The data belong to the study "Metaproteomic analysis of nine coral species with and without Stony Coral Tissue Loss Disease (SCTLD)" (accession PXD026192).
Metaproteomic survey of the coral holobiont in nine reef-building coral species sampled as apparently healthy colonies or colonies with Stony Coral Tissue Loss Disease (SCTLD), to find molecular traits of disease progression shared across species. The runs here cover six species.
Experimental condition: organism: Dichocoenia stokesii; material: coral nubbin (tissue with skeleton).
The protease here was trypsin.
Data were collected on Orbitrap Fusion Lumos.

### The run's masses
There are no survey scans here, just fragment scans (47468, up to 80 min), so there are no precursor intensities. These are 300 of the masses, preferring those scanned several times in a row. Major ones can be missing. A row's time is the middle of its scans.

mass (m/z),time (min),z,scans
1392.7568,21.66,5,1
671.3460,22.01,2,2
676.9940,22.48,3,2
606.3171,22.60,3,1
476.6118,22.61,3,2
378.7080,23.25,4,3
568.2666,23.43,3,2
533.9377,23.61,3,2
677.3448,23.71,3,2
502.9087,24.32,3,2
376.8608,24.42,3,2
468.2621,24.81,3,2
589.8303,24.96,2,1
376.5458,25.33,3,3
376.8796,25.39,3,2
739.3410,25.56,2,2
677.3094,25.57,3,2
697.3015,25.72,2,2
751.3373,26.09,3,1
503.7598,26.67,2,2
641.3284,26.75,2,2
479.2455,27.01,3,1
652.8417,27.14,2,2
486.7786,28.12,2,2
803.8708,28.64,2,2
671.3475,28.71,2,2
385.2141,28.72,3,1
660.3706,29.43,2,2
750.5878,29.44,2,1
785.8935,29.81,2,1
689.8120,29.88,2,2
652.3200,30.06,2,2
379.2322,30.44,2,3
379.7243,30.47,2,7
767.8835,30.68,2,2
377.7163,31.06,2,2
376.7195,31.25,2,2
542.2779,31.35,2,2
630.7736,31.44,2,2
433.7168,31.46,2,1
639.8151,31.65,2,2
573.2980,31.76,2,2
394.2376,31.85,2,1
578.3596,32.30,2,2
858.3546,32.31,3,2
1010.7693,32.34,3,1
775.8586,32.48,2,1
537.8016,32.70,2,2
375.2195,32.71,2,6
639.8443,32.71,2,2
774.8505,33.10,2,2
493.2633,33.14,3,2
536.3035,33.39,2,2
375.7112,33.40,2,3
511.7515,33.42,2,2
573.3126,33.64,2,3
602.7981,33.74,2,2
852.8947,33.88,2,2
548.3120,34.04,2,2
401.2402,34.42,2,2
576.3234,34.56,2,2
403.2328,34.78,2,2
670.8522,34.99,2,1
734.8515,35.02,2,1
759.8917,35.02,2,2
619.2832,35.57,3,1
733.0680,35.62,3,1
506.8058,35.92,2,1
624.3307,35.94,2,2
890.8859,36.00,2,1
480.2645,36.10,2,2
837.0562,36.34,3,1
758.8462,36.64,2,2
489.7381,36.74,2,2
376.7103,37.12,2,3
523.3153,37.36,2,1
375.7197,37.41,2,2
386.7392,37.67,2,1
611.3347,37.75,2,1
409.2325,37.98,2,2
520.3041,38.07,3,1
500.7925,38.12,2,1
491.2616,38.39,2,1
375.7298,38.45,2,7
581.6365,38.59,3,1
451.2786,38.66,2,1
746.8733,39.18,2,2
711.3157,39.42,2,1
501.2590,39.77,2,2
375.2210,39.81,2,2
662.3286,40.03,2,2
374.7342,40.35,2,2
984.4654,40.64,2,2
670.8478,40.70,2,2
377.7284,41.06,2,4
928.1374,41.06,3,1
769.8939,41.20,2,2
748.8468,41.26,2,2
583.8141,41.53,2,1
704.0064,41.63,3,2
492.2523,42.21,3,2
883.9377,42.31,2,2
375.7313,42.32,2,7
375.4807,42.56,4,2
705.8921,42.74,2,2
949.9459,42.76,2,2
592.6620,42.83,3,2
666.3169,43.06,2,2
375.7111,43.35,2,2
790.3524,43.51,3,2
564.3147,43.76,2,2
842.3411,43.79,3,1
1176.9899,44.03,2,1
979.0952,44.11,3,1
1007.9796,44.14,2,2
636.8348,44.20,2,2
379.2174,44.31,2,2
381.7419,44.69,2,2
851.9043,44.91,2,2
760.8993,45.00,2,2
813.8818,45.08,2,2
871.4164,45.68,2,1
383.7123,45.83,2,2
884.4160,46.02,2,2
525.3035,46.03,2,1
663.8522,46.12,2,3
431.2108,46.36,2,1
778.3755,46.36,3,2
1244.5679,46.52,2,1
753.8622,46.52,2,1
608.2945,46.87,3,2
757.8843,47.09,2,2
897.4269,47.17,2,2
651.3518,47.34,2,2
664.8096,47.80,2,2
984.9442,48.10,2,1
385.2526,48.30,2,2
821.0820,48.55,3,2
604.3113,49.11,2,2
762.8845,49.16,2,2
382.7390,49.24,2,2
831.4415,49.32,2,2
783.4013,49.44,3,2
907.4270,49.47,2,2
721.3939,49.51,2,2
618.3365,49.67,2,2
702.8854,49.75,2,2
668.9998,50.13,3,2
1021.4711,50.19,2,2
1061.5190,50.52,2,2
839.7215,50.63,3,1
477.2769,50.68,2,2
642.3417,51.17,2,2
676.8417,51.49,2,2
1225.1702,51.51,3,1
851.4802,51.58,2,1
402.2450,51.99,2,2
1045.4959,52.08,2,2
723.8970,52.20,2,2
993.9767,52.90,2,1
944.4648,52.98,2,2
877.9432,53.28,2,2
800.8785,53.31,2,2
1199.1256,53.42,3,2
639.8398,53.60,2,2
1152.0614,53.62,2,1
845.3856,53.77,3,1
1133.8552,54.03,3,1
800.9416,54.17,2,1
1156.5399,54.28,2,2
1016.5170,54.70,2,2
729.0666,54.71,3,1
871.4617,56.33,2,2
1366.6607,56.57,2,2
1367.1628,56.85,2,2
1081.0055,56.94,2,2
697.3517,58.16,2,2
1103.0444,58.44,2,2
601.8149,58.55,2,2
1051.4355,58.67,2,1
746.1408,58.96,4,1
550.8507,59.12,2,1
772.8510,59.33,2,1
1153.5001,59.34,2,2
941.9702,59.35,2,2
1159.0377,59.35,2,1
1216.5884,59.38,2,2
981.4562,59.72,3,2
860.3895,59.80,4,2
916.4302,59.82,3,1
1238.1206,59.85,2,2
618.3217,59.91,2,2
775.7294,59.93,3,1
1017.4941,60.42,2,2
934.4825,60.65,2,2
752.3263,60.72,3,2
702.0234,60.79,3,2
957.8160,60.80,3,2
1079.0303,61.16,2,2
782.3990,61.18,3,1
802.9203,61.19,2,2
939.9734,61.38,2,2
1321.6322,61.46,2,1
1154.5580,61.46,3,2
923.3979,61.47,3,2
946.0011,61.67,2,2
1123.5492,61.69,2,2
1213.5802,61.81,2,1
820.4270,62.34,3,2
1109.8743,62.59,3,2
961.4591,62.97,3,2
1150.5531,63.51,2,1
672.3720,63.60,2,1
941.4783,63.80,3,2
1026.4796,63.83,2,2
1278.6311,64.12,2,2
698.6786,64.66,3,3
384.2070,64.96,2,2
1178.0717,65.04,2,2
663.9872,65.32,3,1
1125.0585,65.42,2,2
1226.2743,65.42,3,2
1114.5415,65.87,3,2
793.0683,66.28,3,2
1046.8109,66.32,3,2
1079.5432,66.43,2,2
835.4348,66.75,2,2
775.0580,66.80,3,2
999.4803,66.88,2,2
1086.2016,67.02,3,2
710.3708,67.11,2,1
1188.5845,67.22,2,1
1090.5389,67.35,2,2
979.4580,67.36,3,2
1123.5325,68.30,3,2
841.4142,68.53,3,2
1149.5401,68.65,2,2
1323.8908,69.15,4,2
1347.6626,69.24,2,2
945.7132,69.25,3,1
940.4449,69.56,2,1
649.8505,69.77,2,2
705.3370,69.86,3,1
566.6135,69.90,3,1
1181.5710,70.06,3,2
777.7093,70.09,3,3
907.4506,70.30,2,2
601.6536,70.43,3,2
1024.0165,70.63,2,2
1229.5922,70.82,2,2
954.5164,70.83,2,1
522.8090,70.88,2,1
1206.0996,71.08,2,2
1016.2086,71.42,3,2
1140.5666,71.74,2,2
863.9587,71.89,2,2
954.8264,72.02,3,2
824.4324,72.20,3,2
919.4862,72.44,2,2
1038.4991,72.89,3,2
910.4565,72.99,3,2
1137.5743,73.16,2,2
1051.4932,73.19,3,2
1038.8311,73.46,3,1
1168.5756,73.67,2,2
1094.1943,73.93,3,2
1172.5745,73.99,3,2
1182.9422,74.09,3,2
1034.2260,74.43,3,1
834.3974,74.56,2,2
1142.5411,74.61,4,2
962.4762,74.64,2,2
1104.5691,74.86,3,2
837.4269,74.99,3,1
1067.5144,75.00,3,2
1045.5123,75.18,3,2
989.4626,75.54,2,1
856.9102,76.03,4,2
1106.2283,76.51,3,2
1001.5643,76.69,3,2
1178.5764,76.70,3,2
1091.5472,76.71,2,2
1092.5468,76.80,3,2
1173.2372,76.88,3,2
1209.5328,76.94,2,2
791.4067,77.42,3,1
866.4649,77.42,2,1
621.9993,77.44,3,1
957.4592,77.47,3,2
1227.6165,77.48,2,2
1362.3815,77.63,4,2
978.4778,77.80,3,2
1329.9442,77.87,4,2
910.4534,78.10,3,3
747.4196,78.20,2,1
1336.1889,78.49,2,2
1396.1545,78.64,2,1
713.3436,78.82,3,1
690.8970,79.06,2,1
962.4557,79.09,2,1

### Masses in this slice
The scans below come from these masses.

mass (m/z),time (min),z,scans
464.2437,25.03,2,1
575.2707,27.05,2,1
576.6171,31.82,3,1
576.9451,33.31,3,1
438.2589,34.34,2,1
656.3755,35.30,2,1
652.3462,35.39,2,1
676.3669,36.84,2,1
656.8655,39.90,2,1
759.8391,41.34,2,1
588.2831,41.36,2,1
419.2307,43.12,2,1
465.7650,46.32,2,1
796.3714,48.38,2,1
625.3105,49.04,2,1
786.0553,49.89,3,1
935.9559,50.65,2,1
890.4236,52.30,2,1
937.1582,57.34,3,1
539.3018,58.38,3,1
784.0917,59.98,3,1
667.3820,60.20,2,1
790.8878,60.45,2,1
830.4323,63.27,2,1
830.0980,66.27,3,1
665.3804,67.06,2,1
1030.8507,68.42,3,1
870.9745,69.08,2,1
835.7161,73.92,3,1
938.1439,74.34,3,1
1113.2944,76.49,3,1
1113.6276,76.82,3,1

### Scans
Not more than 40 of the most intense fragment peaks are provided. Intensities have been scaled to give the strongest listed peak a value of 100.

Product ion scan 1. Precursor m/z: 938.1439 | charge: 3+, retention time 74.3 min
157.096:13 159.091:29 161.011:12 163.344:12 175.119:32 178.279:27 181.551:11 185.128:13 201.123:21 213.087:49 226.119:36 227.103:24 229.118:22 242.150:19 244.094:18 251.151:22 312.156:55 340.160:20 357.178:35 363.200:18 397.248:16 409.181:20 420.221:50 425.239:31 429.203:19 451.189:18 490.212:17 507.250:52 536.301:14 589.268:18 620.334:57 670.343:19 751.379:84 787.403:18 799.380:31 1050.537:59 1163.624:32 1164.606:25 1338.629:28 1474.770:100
Putative peptide: LQDLAEEPQNSLPDVILWMISGSTR
Estimated probability: 0.99
Also possible: n/a
Identified fragments:
m/z 1474.77: y13
m/z 751.38: y7
m/z 1050.54: y9
m/z 620.33: y6
m/z 312.16: int PDV
m/z 507.25: y5
m/z 420.22: y4
m/z 213.09: int PD
m/z 226.12: int PQ
m/z 357.18: b3
m/z 175.12: y1
m/z 1163.62: y10
m/z 425.24: int LPDV
m/z 799.38: b7
m/z 159.09: immonium W
m/z 1338.63: b12
m/z 227.10: int EP
m/z 229.12: int DL
m/z 201.12: int SL
m/z 340.16: int PQN
m/z 670.34: b6
m/z 242.15: b2
m/z 244.09: int QD
m/z 363.20: y3
m/z 185.13: int LA

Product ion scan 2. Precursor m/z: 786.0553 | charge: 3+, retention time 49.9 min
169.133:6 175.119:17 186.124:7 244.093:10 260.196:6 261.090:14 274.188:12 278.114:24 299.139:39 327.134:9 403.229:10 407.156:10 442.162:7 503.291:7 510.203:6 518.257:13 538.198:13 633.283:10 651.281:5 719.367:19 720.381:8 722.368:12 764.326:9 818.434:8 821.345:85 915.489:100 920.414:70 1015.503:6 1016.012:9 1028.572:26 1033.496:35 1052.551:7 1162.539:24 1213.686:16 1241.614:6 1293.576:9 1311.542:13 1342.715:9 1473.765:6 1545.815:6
Putative peptide: YYDQLEAMEGKLPVSESQIR
Estimated probability: 0.99
Also possible: n/a
Identified fragments:
m/z 915.49: y8
m/z 299.14: a2
m/z 1028.57: y9
m/z 719.37: y6
m/z 175.12: y1
m/z 1213.69: y11
m/z 1311.54: b11-NH3
m/z 407.16: int YDQ
m/z 1342.72: y12
m/z 1016.01: y18 2+ 13C
m/z 327.13: b2
m/z 818.43: y7
m/z 442.16: b3
m/z 503.29: y4
m/z 1473.77: y13
m/z 1015.50: y18 2+

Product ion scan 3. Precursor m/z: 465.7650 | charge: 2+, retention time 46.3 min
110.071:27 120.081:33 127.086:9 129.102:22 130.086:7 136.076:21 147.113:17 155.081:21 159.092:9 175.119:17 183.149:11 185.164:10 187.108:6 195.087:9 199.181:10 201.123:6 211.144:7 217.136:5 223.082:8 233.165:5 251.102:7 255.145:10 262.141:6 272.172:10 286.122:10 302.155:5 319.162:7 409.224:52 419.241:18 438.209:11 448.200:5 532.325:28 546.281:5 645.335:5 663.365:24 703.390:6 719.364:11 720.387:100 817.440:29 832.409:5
Putative peptide: LPGMLFPR
Estimated probability: 0.99
Also possible: n/a
Identified fragments:
m/z 720.39: y6
m/z 409.22: y7 2+
m/z 120.08: immonium F
m/z 817.44: y7
m/z 532.33: y4
m/z 663.37: y5
m/z 155.08: int PG
m/z 419.24: y3
m/z 175.12: y1
m/z 183.15: a2
m/z 255.15: y2-NH3
m/z 272.17: y2
m/z 286.12: int PGM
m/z 127.09: int PG-CO
m/z 211.14: b2
m/z 302.16: int GML

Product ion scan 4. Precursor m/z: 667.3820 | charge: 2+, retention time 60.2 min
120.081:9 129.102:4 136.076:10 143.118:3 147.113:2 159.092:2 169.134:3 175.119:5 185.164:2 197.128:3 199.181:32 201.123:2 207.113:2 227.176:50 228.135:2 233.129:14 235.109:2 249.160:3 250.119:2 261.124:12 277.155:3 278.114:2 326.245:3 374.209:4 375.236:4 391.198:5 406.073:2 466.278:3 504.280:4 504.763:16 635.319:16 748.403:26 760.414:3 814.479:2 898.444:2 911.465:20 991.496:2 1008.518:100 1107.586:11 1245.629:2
Putative peptide: LLVPYIMESIR
Estimated probability: 0.99
Also possible: n/a
Identified fragments:
m/z 1008.52: y8
m/z 227.18: b2
m/z 199.18: a2
m/z 748.40: y6
m/z 911.47: y7
m/z 635.32: y5
m/z 504.76: y8 2+
m/z 233.13: int PY-CO
m/z 261.12: int PY
m/z 1107.59: y9
m/z 136.08: immonium Y
m/z 175.12: y1
m/z 504.28: y4
m/z 374.21: int PYI
m/z 375.24: y3
m/z 277.16: int YI
m/z 249.16: int YI-CO
m/z 197.13: int VP
m/z 326.25: b3
m/z 169.13: int VP-CO
m/z 991.50: y8-NH3
m/z 201.12: int SI

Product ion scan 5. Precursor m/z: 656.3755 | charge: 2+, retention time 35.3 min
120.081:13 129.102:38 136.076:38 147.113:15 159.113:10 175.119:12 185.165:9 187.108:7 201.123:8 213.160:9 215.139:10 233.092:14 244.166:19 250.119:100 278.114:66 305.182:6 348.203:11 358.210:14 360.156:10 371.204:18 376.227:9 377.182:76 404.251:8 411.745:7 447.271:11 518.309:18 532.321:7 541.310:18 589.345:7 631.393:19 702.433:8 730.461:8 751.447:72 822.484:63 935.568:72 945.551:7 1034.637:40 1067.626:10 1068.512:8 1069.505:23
Putative peptide: NYVIAPLHVASK
Estimated probability: 0.99
Also possible: n/a
Identified fragments:
m/z 250.12: a2
m/z 377.18: b3
m/z 935.57: y9
m/z 751.45: y7
m/z 278.11: b2
m/z 822.48: y8
m/z 1034.64: y10
m/z 136.08: immonium Y
m/z 129.10: y1-H2O
m/z 518.31: int PLHVA
m/z 541.31: y5
m/z 147.11: y1
m/z 447.27: int PLHV
m/z 348.20: int PLH
m/z 360.16: b3-NH3
m/z 185.17: int VI-CO
m/z 213.16: int VI
m/z 376.23: y7 2+
m/z 404.25: y4
m/z 411.75: y8 2+
m/z 305.18: y3

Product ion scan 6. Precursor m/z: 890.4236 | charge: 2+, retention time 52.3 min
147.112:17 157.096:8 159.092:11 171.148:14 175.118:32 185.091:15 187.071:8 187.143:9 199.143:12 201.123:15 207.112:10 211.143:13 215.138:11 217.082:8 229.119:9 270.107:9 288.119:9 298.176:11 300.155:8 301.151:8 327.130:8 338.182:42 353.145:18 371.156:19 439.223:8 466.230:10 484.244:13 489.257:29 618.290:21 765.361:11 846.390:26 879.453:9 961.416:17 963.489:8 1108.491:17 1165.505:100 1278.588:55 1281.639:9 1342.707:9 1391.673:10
Putative peptide: ADTTLIGFDQNDWQR
Estimated probability: 0.99
Also possible: n/a
Identified fragments:
m/z 1165.51: y9
m/z 1278.59: y10
m/z 175.12: y1
m/z 489.26: y3
m/z 846.39: y6
m/z 371.16: b4-H2O
m/z 961.42: y7
m/z 1108.49: y8
m/z 484.24: b5-H2O
m/z 215.14: int TL
m/z 159.09: immonium W
m/z 1391.67: y11
m/z 270.11: b3-H2O
m/z 187.14: int TL-CO
m/z 288.12: b3
m/z 187.07: b2
m/z 217.08: int DT

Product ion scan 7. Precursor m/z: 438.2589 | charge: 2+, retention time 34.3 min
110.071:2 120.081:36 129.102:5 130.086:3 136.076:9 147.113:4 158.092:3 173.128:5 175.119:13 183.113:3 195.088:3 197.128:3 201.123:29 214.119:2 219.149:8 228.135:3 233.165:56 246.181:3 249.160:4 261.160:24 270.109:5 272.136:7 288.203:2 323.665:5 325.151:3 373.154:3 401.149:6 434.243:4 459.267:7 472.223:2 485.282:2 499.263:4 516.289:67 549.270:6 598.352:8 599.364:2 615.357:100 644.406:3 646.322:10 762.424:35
Putative peptide: IFVGGLNR
Estimated probability: 0.99
Also possible: n/a
Identified fragments:
m/z 615.36: y6
m/z 516.29: y5
m/z 233.17: a2
m/z 120.08: immonium F
m/z 762.42: y7
m/z 261.16: b2
m/z 175.12: y1
m/z 272.14: y2-NH3
m/z 459.27: y4
m/z 499.26: y5-NH3
m/z 228.14: int LN
m/z 158.09: y1-NH3
m/z 214.12: int VGG

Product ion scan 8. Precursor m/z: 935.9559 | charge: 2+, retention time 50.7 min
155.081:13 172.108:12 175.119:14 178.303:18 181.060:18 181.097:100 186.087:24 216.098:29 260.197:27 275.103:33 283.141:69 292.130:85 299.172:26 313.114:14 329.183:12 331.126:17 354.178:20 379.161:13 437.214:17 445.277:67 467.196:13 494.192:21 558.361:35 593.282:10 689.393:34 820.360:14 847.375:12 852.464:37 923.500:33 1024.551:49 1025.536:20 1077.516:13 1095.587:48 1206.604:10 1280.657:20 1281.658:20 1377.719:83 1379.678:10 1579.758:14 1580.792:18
Putative peptide: YQSDPGQATAYMIGQLK
Estimated probability: 0.99
Also possible: n/a
Identified fragments:
m/z 292.13: b2
m/z 1377.72: y13
m/z 283.14: int PGQ
m/z 445.28: y4
m/z 1024.55: y9
m/z 1095.59: y10
m/z 852.46: y7
m/z 558.36: y5
m/z 923.50: y8
m/z 275.10: b2-NH3
m/z 216.10: int QS
m/z 260.20: y2
m/z 299.17: int IGQ
m/z 186.09: int GQ
m/z 494.19: b4
m/z 1281.66: y12 13C
m/z 354.18: int PGQA
m/z 1280.66: y12
m/z 331.13: int QSD
m/z 313.11: int QSD-H2O
m/z 467.20: int TAYM
m/z 379.16: b3
m/z 155.08: int PG

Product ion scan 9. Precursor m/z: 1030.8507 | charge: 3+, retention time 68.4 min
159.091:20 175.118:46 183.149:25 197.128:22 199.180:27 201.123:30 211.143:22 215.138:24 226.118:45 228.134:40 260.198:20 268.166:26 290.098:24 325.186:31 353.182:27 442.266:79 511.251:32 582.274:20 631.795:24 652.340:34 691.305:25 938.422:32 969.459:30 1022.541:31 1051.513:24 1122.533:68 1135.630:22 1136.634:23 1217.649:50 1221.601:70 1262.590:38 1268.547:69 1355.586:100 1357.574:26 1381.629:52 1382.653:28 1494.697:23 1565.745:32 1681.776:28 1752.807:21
Putative peptide: LLEM[+15.9949]NLLTAPQVADAILGNQMFTHYDR
Estimated probability: 0.60
Also possible: something else 0.40
Identified fragments:
m/z 1268.55: y10
m/z 1381.63: y11
m/z 175.12: y1
m/z 1565.75: y13
m/z 199.18: a2
m/z 691.31: y5
m/z 1494.70: y12

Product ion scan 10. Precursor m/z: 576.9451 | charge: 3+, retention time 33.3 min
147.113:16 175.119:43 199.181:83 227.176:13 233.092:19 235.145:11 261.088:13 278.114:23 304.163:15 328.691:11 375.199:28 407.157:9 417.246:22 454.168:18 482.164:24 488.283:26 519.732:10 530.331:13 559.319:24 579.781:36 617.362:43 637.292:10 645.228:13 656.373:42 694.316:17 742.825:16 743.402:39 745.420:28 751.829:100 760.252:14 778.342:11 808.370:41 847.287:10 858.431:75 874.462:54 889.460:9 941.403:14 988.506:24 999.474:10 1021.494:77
Putative peptide: LIDNN[+0.9840]HYDSPAIAER
Estimated probability: 0.85
Also possible: LIDN[+0.9840]NHYDSPAIAER 0.10
Identified fragments (first sequence):
m/z 751.83: y13 2+
m/z 199.18: a2
m/z 1021.49: y9
m/z 858.43: y8
m/z 175.12: y1
m/z 656.37: y6
m/z 808.37: y14 2+
m/z 743.40: y7
m/z 579.78: y10 2+
m/z 375.20: y3
m/z 488.28: y4
m/z 559.32: y5
m/z 482.16: int DNN[+0.9840]H
m/z 694.32: y12 2+
m/z 742.83: y13-H2O 2+
m/z 304.16: y2
m/z 227.18: b2
m/z 328.69: y6 2+
m/z 637.29: y11 2+

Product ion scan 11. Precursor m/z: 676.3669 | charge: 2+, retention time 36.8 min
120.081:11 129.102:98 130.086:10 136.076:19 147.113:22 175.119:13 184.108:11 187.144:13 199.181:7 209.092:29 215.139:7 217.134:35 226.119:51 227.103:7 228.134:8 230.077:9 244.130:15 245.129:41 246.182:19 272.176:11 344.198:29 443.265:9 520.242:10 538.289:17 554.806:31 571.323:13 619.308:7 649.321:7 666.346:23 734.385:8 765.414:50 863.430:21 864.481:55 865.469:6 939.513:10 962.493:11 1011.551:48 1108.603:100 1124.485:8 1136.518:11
Putative peptide: DKPFVVQYEVK
Estimated probability: 0.99
Also possible: n/a
Identified fragments:
m/z 1108.60: y9
m/z 129.10: y1-H2O
m/z 864.48: y7
m/z 226.12: b2-H2O
m/z 765.41: y6
m/z 1011.55: y8
m/z 245.13: int PF
m/z 217.13: int PF-CO
m/z 554.81: y9 2+
m/z 344.20: int PFV
m/z 666.35: y5
m/z 147.11: y1
m/z 246.18: y2
m/z 136.08: immonium Y
m/z 538.29: y4
m/z 244.13: b2
m/z 571.32: int PFVVQ
m/z 120.08: immonium F
m/z 520.24: int VQYE
m/z 130.09: y1-NH3
m/z 443.27: int PFVV
m/z 734.39: int PFVVQY
m/z 228.13: int VQ
m/z 649.32: y5-NH3
m/z 227.10: b2-NH3

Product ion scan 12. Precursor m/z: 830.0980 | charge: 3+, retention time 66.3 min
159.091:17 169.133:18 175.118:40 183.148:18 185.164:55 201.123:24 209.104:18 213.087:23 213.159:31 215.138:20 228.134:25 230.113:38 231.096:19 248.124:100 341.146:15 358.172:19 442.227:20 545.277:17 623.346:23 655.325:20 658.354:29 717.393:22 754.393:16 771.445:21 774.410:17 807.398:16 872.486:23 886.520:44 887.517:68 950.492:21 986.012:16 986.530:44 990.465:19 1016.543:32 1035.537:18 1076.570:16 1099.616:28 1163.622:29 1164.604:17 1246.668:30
Putative peptide: VLNDKFGIEEGLMTTIHAVTATQ
Estimated probability: 0.90
Also possible: n/a
Identified fragments:
m/z 248.12: y2
m/z 185.16: a2
m/z 230.11: y2-H2O
m/z 1016.54: b9
m/z 213.16: b2
m/z 658.35: b12 2+
m/z 717.39: b6
m/z 442.23: b4
m/z 358.17: int NDK
m/z 231.10: y2-NH3
m/z 774.41: b7
m/z 1076.57: b20-H2O 2+

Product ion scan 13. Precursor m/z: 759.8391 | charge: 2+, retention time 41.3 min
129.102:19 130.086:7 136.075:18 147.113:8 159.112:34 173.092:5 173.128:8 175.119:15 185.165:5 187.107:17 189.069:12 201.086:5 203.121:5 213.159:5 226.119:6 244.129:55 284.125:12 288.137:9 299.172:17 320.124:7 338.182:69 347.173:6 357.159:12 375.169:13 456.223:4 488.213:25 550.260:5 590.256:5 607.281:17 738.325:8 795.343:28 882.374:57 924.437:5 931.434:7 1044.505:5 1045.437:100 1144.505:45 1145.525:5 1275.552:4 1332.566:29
Putative peptide: SVGMVYSGMGPDYR
Estimated probability: 0.99
Also possible: n/a
Identified fragments:
m/z 1045.44: y9
m/z 338.18: y2
m/z 882.37: y8
m/z 244.13: b3
m/z 1144.51: y10
m/z 159.11: a2
m/z 1332.57: y12
m/z 795.34: y7
m/z 136.08: immonium Y
m/z 607.28: y5
m/z 187.11: b2
m/z 175.12: y1
m/z 375.17: b4
m/z 189.07: int GM
m/z 357.16: b4-H2O
m/z 288.14: int VGM
m/z 738.33: y6
m/z 347.17: a4
m/z 226.12: b3-H2O
m/z 590.26: y5-NH3
m/z 550.26: y4
m/z 456.22: b5-H2O
m/z 1275.55: y11

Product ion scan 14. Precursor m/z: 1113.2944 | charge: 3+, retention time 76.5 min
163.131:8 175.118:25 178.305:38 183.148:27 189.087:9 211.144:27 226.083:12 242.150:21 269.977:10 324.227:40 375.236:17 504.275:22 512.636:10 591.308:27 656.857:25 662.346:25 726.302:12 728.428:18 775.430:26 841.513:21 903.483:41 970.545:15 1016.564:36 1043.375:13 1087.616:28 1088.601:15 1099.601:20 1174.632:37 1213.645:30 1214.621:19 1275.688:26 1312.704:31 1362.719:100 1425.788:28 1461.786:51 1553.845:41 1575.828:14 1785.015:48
Putative peptide: KGTITNILEENVLQPLLVSTSAIQLASETVR
Estimated probability: 0.99
Also possible: n/a
Identified fragments:
m/z 1362.72: y13
m/z 1461.79: y14
m/z 1785.02: y17
m/z 903.48: y8
m/z 1553.85: b14
m/z 324.23: int PLL
m/z 1174.63: y11
m/z 1016.56: y9
m/z 1312.70: b12
m/z 1213.65: b11
m/z 1087.62: y10
m/z 1425.79: b13
m/z 211.14: int PL
m/z 591.31: y5
m/z 183.15: int PL-CO
m/z 775.43: y7
m/z 1275.69: y12
m/z 662.35: y6
m/z 656.86: b12 2+
m/z 175.12: y1
m/z 504.28: y4
m/z 841.51: b8
m/z 242.15: b5-H2O 2+
m/z 1099.60: b10
m/z 728.43: b7
m/z 375.24: y3
m/z 970.55: b9
m/z 189.09: int ST

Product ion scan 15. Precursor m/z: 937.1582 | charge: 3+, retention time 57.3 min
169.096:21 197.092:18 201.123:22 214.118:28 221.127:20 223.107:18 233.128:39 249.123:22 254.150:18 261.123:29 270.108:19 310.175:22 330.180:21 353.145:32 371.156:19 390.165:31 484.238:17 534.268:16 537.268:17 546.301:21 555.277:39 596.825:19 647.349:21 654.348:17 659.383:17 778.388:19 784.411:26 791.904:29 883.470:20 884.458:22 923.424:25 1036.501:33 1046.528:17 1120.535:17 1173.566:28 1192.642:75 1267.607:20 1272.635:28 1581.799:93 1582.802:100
Putative peptide: VNPDGTLAVTFIPYEPGEHLIHVYK
Estimated probability: 0.90
Also possible: n/a
Identified fragments:
m/z 1582.80: y13 13C
m/z 1581.80: y13
m/z 1192.64: y10
m/z 555.28: int PDGTLA
m/z 390.17: int PYE
m/z 214.12: b2
m/z 310.18: y2
m/z 647.35: int PGEHLI
m/z 546.30: y4
m/z 371.16: int PDGT
m/z 270.11: int PDG
m/z 596.83: y10 2+
m/z 197.09: b2-NH3
m/z 659.38: y5
m/z 484.24: int PDGTL
m/z 534.27: int PGEHL

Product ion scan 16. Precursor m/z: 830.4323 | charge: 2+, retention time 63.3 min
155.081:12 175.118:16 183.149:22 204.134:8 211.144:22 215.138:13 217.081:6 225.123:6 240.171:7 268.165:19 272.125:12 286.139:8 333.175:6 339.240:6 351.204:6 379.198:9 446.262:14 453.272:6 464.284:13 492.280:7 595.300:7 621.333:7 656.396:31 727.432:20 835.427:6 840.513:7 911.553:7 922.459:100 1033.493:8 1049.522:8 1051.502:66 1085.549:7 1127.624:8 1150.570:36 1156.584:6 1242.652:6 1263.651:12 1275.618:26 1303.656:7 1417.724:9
Putative peptide: ELGPLVEPMVWAYR
Estimated probability: 0.99
Also possible: n/a
Identified fragments:
m/z 922.46: y7
m/z 1051.50: y8
m/z 1150.57: y9
m/z 211.14: int PL
m/z 183.15: int PL-CO
m/z 268.17: int LGP
m/z 175.12: y1
m/z 215.14: a2
m/z 155.08: int GP
m/z 1263.65: y10
m/z 1417.72: y12
m/z 379.20: b4-H2O
m/z 1033.49: y8-H2O
m/z 595.30: y4
m/z 492.28: b5-H2O
m/z 225.12: b2-H2O

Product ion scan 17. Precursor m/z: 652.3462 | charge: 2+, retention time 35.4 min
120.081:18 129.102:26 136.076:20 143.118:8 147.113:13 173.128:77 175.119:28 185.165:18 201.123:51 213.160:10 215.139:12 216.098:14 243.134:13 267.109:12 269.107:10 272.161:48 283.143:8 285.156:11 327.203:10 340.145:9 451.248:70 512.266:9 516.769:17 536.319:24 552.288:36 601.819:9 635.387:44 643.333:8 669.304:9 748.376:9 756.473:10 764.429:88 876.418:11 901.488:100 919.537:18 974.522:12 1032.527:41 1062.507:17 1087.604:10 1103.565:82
Putative peptide: TVAMHEVFLTR
Estimated probability: 0.99
Also possible: n/a
Identified fragments:
m/z 901.49: y7
m/z 764.43: y6
m/z 1103.57: y9
m/z 173.13: a2
m/z 451.25: y7 2+
m/z 201.12: b2
m/z 272.16: b3
m/z 635.39: y5
m/z 1032.53: y8
m/z 552.29: y9 2+
m/z 175.12: y1
m/z 536.32: y4
m/z 120.08: immonium F
m/z 516.77: y8 2+
m/z 215.14: int LT
m/z 267.11: int HE
m/z 269.11: int MH
m/z 669.30: b6
m/z 340.15: int AMH
m/z 601.82: y10 2+

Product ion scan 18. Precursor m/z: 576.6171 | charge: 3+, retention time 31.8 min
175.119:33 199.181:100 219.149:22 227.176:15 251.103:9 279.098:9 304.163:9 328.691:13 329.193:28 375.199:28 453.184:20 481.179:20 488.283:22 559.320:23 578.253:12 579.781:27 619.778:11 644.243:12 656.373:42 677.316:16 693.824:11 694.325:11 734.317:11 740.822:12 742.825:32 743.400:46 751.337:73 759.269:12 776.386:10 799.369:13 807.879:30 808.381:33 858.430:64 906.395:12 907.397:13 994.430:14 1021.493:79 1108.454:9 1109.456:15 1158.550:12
Against scan 10, the neutral mass is about 0.98 Da lighter. Shared peaks include that scan's y4, y5, y6, y6 2+, y7, y8, y9 and y10 2+. Shifted by that mass, divided by the ion's charge: scan 10's y12 2+ to 693.82, y13 2+ to 751.34, y14 2+ to 807.88.
Putative peptide: LIDNNHYDSPAIAER
Estimated probability: 0.99
Also possible: n/a
Identified fragments:
m/z 199.18: a2
m/z 1021.49: y9
m/z 751.34: y13 2+
m/z 858.43: y8
m/z 743.40: y7
m/z 656.37: y6
m/z 808.38: y14 2+ 13C
m/z 175.12: y1
m/z 742.83: y13-NH3 2+
m/z 807.88: y14 2+
m/z 375.20: y3
m/z 579.78: y10 2+
m/z 559.32: y5
m/z 488.28: y4
m/z 481.18: int DNNH
m/z 227.18: b2
m/z 799.37: y14-NH3 2+
m/z 328.69: y6 2+
m/z 1158.55: y10
m/z 694.33: y12 2+ 13C
m/z 693.82: y12 2+
m/z 279.10: int YD
m/z 304.16: y2
m/z 251.10: int YD-CO

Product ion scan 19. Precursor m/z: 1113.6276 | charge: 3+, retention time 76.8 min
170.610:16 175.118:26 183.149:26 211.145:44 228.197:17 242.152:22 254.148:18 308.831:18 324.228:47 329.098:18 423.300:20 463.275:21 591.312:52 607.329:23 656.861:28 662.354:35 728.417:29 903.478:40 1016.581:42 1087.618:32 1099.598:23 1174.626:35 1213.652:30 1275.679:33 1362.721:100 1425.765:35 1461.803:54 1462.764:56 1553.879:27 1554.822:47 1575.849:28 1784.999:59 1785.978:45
Putative peptide: KGTITNILEENVLQPLLVSTSAIQLASETVR with an M+1 precursor
Estimated probability: 0.98
Also possible: n/a
Identified fragments:
m/z 1362.72: y13
m/z 1785.00: y17
m/z 1461.80: y14
m/z 591.31: y5
m/z 324.23: int PLL
m/z 211.15: int PL
m/z 1016.58: y9
m/z 903.48: y8
m/z 662.35: y6
m/z 1174.63: y11
m/z 1275.68: y12
m/z 1087.62: y10
m/z 1213.65: b11
m/z 728.42: b7
m/z 656.86: b12 2+
m/z 1553.88: b14
m/z 175.12: y1
m/z 183.15: int PL-CO
m/z 607.33: b11 2+
m/z 1099.60: b10
m/z 242.15: b5-H2O 2+
m/z 423.30: int PLLV

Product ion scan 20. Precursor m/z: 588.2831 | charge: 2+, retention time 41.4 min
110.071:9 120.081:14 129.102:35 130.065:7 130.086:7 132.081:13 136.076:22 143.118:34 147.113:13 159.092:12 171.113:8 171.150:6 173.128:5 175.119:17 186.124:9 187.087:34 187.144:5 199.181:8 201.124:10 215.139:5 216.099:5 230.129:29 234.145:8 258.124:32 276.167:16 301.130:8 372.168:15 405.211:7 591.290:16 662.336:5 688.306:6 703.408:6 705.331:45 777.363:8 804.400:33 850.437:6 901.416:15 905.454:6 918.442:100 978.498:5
Putative peptide: AWNVNWETR
Estimated probability: 0.99
Also possible: n/a
Identified fragments:
m/z 918.44: y7
m/z 705.33: y5
m/z 804.40: y6
m/z 258.12: b2
m/z 230.13: a2
m/z 175.12: y1
m/z 276.17: y2
m/z 591.29: y4
m/z 901.42: y7-NH3
m/z 372.17: b3
m/z 159.09: immonium W
m/z 301.13: int WN
m/z 405.21: y3
m/z 688.31: y5-NH3

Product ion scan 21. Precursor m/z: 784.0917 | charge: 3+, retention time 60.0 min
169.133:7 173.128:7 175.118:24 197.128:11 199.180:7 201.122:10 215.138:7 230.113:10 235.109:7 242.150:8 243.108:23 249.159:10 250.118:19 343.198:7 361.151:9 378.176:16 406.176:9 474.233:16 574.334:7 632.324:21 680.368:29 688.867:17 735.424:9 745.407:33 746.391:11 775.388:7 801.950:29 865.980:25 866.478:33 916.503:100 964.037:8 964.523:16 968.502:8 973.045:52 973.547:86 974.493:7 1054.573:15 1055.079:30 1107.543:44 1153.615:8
Putative peptide: no reliable match

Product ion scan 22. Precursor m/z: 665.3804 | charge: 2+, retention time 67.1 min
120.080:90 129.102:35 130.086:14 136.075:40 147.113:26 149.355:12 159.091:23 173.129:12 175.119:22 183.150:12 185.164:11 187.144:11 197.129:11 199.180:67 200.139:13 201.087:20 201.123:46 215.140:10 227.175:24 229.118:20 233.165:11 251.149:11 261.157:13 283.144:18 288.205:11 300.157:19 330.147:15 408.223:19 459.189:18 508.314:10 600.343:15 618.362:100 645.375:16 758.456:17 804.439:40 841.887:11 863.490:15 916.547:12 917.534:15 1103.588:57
Putative peptide: ILGELWPLFGGK
Estimated probability: 0.99
Also possible: n/a
Identified fragments:
m/z 618.36: y6
m/z 120.08: immonium F
m/z 199.18: a2
m/z 1103.59: y10
m/z 804.44: y7
m/z 129.10: y1-H2O
m/z 147.11: y1
m/z 227.18: b2
m/z 159.09: immonium W
m/z 408.22: y4
m/z 300.16: int LGE
m/z 917.53: y8
m/z 130.09: y1-NH3
m/z 261.16: y3
m/z 508.31: b5-H2O

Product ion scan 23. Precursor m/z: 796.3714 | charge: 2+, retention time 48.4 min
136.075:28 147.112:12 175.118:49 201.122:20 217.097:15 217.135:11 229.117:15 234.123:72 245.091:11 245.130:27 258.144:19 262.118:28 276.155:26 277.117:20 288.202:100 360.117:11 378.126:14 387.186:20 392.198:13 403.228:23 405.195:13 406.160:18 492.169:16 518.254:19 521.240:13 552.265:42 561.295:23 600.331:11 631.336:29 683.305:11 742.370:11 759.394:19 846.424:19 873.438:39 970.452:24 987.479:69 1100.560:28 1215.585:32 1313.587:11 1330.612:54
Putative peptide: NFDDLNNQLDDIR
Estimated probability: 0.99
Also possible: n/a
Identified fragments:
m/z 288.20: y2
m/z 234.12: a2
m/z 987.48: y8
m/z 1330.61: y11
m/z 175.12: y1
m/z 873.44: y7
m/z 1215.59: y10
m/z 631.34: y5
m/z 262.12: b2
m/z 1100.56: y9
m/z 970.45: y8-NH3
m/z 403.23: y3
m/z 201.12: int DL-CO
m/z 759.39: y6
m/z 518.25: y4
m/z 492.17: b4
m/z 229.12: int DL
m/z 378.13: int FDD
m/z 360.12: b3-NH3
m/z 245.09: b2-NH3
m/z 742.37: y6-NH3
m/z 1313.59: y11-NH3

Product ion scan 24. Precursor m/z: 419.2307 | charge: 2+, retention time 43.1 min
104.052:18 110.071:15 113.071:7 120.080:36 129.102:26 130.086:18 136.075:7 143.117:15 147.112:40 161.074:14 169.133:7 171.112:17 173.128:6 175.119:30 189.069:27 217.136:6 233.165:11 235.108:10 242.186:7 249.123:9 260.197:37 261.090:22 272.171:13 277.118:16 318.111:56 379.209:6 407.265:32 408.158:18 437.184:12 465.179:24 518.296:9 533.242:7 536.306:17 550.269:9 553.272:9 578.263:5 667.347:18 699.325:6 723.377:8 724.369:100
Putative peptide: LGMEFLK
Estimated probability: 0.99
Also possible: n/a
Identified fragments:
m/z 724.37: y6
m/z 318.11: int GME
m/z 147.11: y1
m/z 260.20: y2
m/z 120.08: immonium F
m/z 407.27: y3
m/z 189.07: int GM
m/z 129.10: y1-H2O
m/z 465.18: int GMEF
m/z 261.09: int ME
m/z 130.09: y1-NH3
m/z 408.16: int MEF
m/z 667.35: y5
m/z 104.05: immonium M
m/z 171.11: b2
m/z 536.31: y4
m/z 277.12: int EF
m/z 143.12: a2
m/z 161.07: int GM-CO
m/z 249.12: int EF-CO
m/z 518.30: y4-H2O
m/z 550.27: a5
m/z 242.19: y2-H2O
m/z 578.26: b5

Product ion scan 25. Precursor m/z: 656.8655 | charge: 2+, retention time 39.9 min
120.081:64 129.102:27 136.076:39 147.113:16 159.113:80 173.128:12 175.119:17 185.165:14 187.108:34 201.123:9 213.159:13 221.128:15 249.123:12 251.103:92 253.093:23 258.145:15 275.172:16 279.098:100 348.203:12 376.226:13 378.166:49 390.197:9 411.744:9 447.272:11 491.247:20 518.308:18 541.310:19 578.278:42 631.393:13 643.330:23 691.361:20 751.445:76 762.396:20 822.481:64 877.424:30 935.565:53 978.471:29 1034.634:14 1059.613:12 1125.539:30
Relative to scan 5, the neutral mass is about 0.98 Da heavier. Shared peaks include that scan's y1, y5, y7, y7 2+, y8, y8 2+, y9 and y10. Moved by the same mass: that scan's b2 to 279.10, b3 to 378.17.
Putative peptide: N[+0.9840]YVIAPLHVASK
Estimated probability: 0.95
Also possible: n/a
Identified fragments:
m/z 279.10: b2
m/z 251.10: a2
m/z 751.45: y7
m/z 822.48: y8
m/z 935.57: y9
m/z 378.17: b3
m/z 136.08: immonium Y
m/z 129.10: y1-H2O
m/z 491.25: b4
m/z 541.31: y5
m/z 518.31: int PLHVA
m/z 147.11: y1
m/z 258.15: int VAS
m/z 1034.63: y10
m/z 185.17: int VI-CO
m/z 376.23: y7 2+
m/z 213.16: int VI
m/z 348.20: int PLH
m/z 447.27: int PLHV
m/z 411.74: y8 2+

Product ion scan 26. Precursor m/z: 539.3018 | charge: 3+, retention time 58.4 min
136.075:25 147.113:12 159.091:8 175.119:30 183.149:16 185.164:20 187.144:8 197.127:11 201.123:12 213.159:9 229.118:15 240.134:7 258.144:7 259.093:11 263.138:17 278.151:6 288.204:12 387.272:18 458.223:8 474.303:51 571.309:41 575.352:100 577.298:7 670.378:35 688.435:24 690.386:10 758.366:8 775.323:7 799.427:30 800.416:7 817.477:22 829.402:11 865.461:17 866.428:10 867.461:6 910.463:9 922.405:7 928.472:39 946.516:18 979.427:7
Putative peptide: KEEALVEELTSVLR
Estimated probability: 0.99
Also possible: n/a
Identified fragments:
m/z 575.35: y5
m/z 474.30: y4
m/z 571.31: b5
m/z 928.47: b8
m/z 670.38: b6
m/z 175.12: y1
m/z 799.43: b7
m/z 688.44: y6
m/z 817.48: y7
m/z 185.16: int LV-CO
m/z 946.52: y8
m/z 387.27: y3
m/z 229.12: int VE
m/z 201.12: int VE-CO
m/z 288.20: y2
m/z 259.09: int EE
m/z 213.16: int LV
m/z 458.22: b4
m/z 240.13: b2-H2O
m/z 258.14: b2

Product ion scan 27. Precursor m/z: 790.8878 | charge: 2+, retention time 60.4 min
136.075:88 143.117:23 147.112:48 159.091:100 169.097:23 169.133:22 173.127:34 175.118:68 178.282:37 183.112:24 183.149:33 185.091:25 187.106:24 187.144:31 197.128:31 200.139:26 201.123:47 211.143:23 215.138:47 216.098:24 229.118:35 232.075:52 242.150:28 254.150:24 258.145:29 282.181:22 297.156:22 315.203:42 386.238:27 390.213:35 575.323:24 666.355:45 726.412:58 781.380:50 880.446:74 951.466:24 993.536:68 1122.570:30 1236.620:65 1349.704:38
Putative peptide: AC[+57.0215]LNELVDYIASGR
Estimated probability: 0.99
Also possible: n/a
Identified fragments:
m/z 136.08: immonium Y
m/z 880.45: y8
m/z 175.12: y1
m/z 993.54: y9
m/z 1236.62: y11
m/z 232.08: b2
m/z 781.38: y7
m/z 666.36: y6
m/z 1349.70: y12
m/z 390.21: y4
m/z 1122.57: y10
m/z 216.10: int ASG

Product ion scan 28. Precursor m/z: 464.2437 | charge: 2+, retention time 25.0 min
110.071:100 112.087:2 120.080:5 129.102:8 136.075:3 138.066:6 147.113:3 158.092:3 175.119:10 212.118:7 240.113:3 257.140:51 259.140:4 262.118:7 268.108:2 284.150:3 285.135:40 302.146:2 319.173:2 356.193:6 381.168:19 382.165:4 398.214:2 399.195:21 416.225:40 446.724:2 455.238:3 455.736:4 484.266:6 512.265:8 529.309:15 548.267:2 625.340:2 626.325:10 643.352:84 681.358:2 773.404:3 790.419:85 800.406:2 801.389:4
Putative peptide: HFNIPSGR
Estimated probability: 0.99
Also possible: n/a
Identified fragments:
m/z 110.07: immonium H
m/z 790.42: y7
m/z 643.35: y6
m/z 257.14: a2
m/z 285.14: b2
m/z 416.23: y4
m/z 399.20: y4-NH3
m/z 381.17: b3-H2O
m/z 529.31: y5
m/z 175.12: y1
m/z 626.33: y6-NH3
m/z 512.27: b4
m/z 262.12: int FN
m/z 484.27: a4
m/z 120.08: immonium F
m/z 455.74: p-H2O 2+ 13C
m/z 455.24: p-H2O 2+
m/z 158.09: y1-NH3
m/z 625.34: y6-H2O
m/z 398.21: y4-H2O
m/z 319.17: y3
m/z 112.09: immonium R-NH3
m/z 302.15: y3-NH3

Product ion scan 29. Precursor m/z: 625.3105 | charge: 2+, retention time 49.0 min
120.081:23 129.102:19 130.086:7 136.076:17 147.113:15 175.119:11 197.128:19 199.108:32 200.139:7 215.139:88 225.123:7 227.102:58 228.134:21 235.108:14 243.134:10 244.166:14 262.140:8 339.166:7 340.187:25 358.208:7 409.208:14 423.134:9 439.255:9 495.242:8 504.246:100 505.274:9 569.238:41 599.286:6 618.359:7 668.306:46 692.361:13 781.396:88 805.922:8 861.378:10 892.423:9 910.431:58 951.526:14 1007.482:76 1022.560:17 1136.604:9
Putative peptide: EIPEIVC[+57.0215]FDK
Estimated probability: 0.99
Also possible: n/a
Identified fragments:
m/z 504.25: y8 2+
m/z 781.40: y6
m/z 215.14: a2
m/z 1007.48: y8
m/z 910.43: y7
m/z 227.10: int PE
m/z 668.31: y5
m/z 569.24: y4
m/z 199.11: int PE-CO
m/z 340.19: b3
m/z 120.08: immonium F
m/z 129.10: y1-H2O
m/z 147.11: y1
m/z 409.21: y3
m/z 243.13: b2
m/z 439.26: int PEIV
m/z 892.42: y7-H2O
m/z 423.13: int C[+57.0215]FD
m/z 495.24: y8-H2O 2+
m/z 262.14: y2
m/z 130.09: y1-NH3
m/z 225.12: b2-H2O
m/z 599.29: int PEIVC[+57.0215]

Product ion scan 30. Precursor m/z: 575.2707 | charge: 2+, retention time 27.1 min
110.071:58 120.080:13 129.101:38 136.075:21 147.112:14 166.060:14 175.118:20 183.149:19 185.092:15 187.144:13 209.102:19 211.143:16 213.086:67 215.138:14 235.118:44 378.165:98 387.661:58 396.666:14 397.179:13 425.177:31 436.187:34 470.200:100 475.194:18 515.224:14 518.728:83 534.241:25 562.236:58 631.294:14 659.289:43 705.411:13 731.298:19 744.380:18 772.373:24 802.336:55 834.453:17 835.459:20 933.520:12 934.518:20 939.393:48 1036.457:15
Putative peptide: IPHASEHPDF
Estimated probability: 0.99
Also possible: n/a
Identified fragments:
m/z 470.20: y8 2+
m/z 378.17: y3
m/z 518.73: y9 2+
m/z 213.09: int PD
m/z 110.07: immonium H
m/z 802.34: y7
m/z 939.39: y8
m/z 235.12: int PH
m/z 659.29: int PHASEH
m/z 425.18: int HASE
m/z 772.37: b7
m/z 731.30: y6
m/z 209.10: int HA
m/z 183.15: a2
m/z 744.38: a7
m/z 211.14: b2
m/z 185.09: int PD-CO
m/z 515.22: y4
m/z 120.08: immonium F

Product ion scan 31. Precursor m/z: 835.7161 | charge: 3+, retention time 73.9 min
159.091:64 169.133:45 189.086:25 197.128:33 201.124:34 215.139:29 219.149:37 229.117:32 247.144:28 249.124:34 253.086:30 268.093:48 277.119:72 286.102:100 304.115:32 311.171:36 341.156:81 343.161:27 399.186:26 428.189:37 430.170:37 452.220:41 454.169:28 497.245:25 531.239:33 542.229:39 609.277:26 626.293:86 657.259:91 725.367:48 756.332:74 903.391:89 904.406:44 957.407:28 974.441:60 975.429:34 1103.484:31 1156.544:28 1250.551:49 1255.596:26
Putative peptide: DSTVNPIWNEVFEAFVDNSHGQ
Estimated probability: 0.99
Also possible: n/a
Identified fragments:
m/z 286.10: b3-H2O
m/z 657.26: y6
m/z 903.39: y8
m/z 341.16: y3
m/z 756.33: y7
m/z 277.12: int FE
m/z 159.09: immonium W
m/z 974.44: y9
m/z 1250.55: y11
m/z 542.23: y5
m/z 219.15: int VF-CO
m/z 430.17: int WNE
m/z 428.19: y4
m/z 311.17: int VNP
m/z 249.12: int FE-CO
m/z 201.12: int TV
m/z 304.12: b3
m/z 229.12: int EV
m/z 1103.48: y10
m/z 957.41: y9-NH3
m/z 247.14: int VF
m/z 454.17: int DNSH
m/z 1156.54: b10
m/z 343.16: int NEV
m/z 1255.60: b11
m/z 189.09: int ST

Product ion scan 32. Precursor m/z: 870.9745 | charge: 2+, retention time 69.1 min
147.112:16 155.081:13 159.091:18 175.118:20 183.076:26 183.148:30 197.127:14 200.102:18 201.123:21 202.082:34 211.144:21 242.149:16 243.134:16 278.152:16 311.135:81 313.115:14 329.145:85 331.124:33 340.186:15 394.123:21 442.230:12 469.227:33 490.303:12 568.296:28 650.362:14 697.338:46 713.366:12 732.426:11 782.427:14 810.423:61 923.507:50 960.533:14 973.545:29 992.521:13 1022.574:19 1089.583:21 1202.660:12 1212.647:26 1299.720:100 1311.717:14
Putative peptide: EAQLPLEEVELLVMK
Estimated probability: 0.99
Also possible: n/a
Identified fragments:
m/z 1299.72: y11
m/z 329.15: b3
m/z 311.14: b3-H2O
m/z 697.34: int PLEEVE
m/z 469.23: int PLEE
m/z 568.30: int PLEEV
m/z 183.08: b2-H2O
m/z 1089.58: y9
m/z 278.15: y2
m/z 147.11: y1
m/z 340.19: int PLE
m/z 960.53: y8
m/z 650.36: y11 2+
m/z 442.23: b4
m/z 490.30: y4
m/z 1202.66: y10
m/z 732.43: y6

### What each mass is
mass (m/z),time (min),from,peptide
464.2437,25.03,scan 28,HFNIPSGR
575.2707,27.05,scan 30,IPHASEHPDF
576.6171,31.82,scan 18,LIDNNHYDSPAIAER
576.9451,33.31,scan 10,LIDNN[+0.9840]HYDSPAIAER (site uncertain)
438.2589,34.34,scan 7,IFVGGLNR
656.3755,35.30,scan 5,NYVIAPLHVASK
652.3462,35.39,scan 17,TVAMHEVFLTR
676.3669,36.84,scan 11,DKPFVVQYEVK
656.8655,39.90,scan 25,N[+0.9840]YVIAPLHVASK
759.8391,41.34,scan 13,SVGMVYSGMGPDYR
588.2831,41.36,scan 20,AWNVNWETR
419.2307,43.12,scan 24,LGMEFLK
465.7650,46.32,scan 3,LPGMLFPR
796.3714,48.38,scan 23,NFDDLNNQLDDIR
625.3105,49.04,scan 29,EIPEIVC[+57.0215]FDK
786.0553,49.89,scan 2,YYDQLEAMEGKLPVSESQIR
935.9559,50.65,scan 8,YQSDPGQATAYMIGQLK
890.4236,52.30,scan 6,ADTTLIGFDQNDWQR
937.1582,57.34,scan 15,VNPDGTLAVTFIPYEPGEHLIHVYK
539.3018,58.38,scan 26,KEEALVEELTSVLR
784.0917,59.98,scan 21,not assigned
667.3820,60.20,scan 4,LLVPYIMESIR
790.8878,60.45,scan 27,AC[+57.0215]LNELVDYIASGR
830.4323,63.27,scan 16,ELGPLVEPMVWAYR
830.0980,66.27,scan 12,VLNDKFGIEEGLMTTIHAVTATQ
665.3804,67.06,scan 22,ILGELWPLFGGK
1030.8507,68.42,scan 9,LLEM[+15.9949]NLLTAPQVADAILGNQMFTHYDR (uncertain)
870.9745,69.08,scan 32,EAQLPLEEVELLVMK
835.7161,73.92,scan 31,DSTVNPIWNEVFEAFVDNSHGQ
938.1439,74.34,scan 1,LQDLAEEPQNSLPDVILWMISGSTR
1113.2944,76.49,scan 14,KGTITNILEENVLQPLLVSTSAIQLASETVR
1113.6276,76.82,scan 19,KGTITNILEENVLQPLLVSTSAIQLASETVR with an M+1 precursor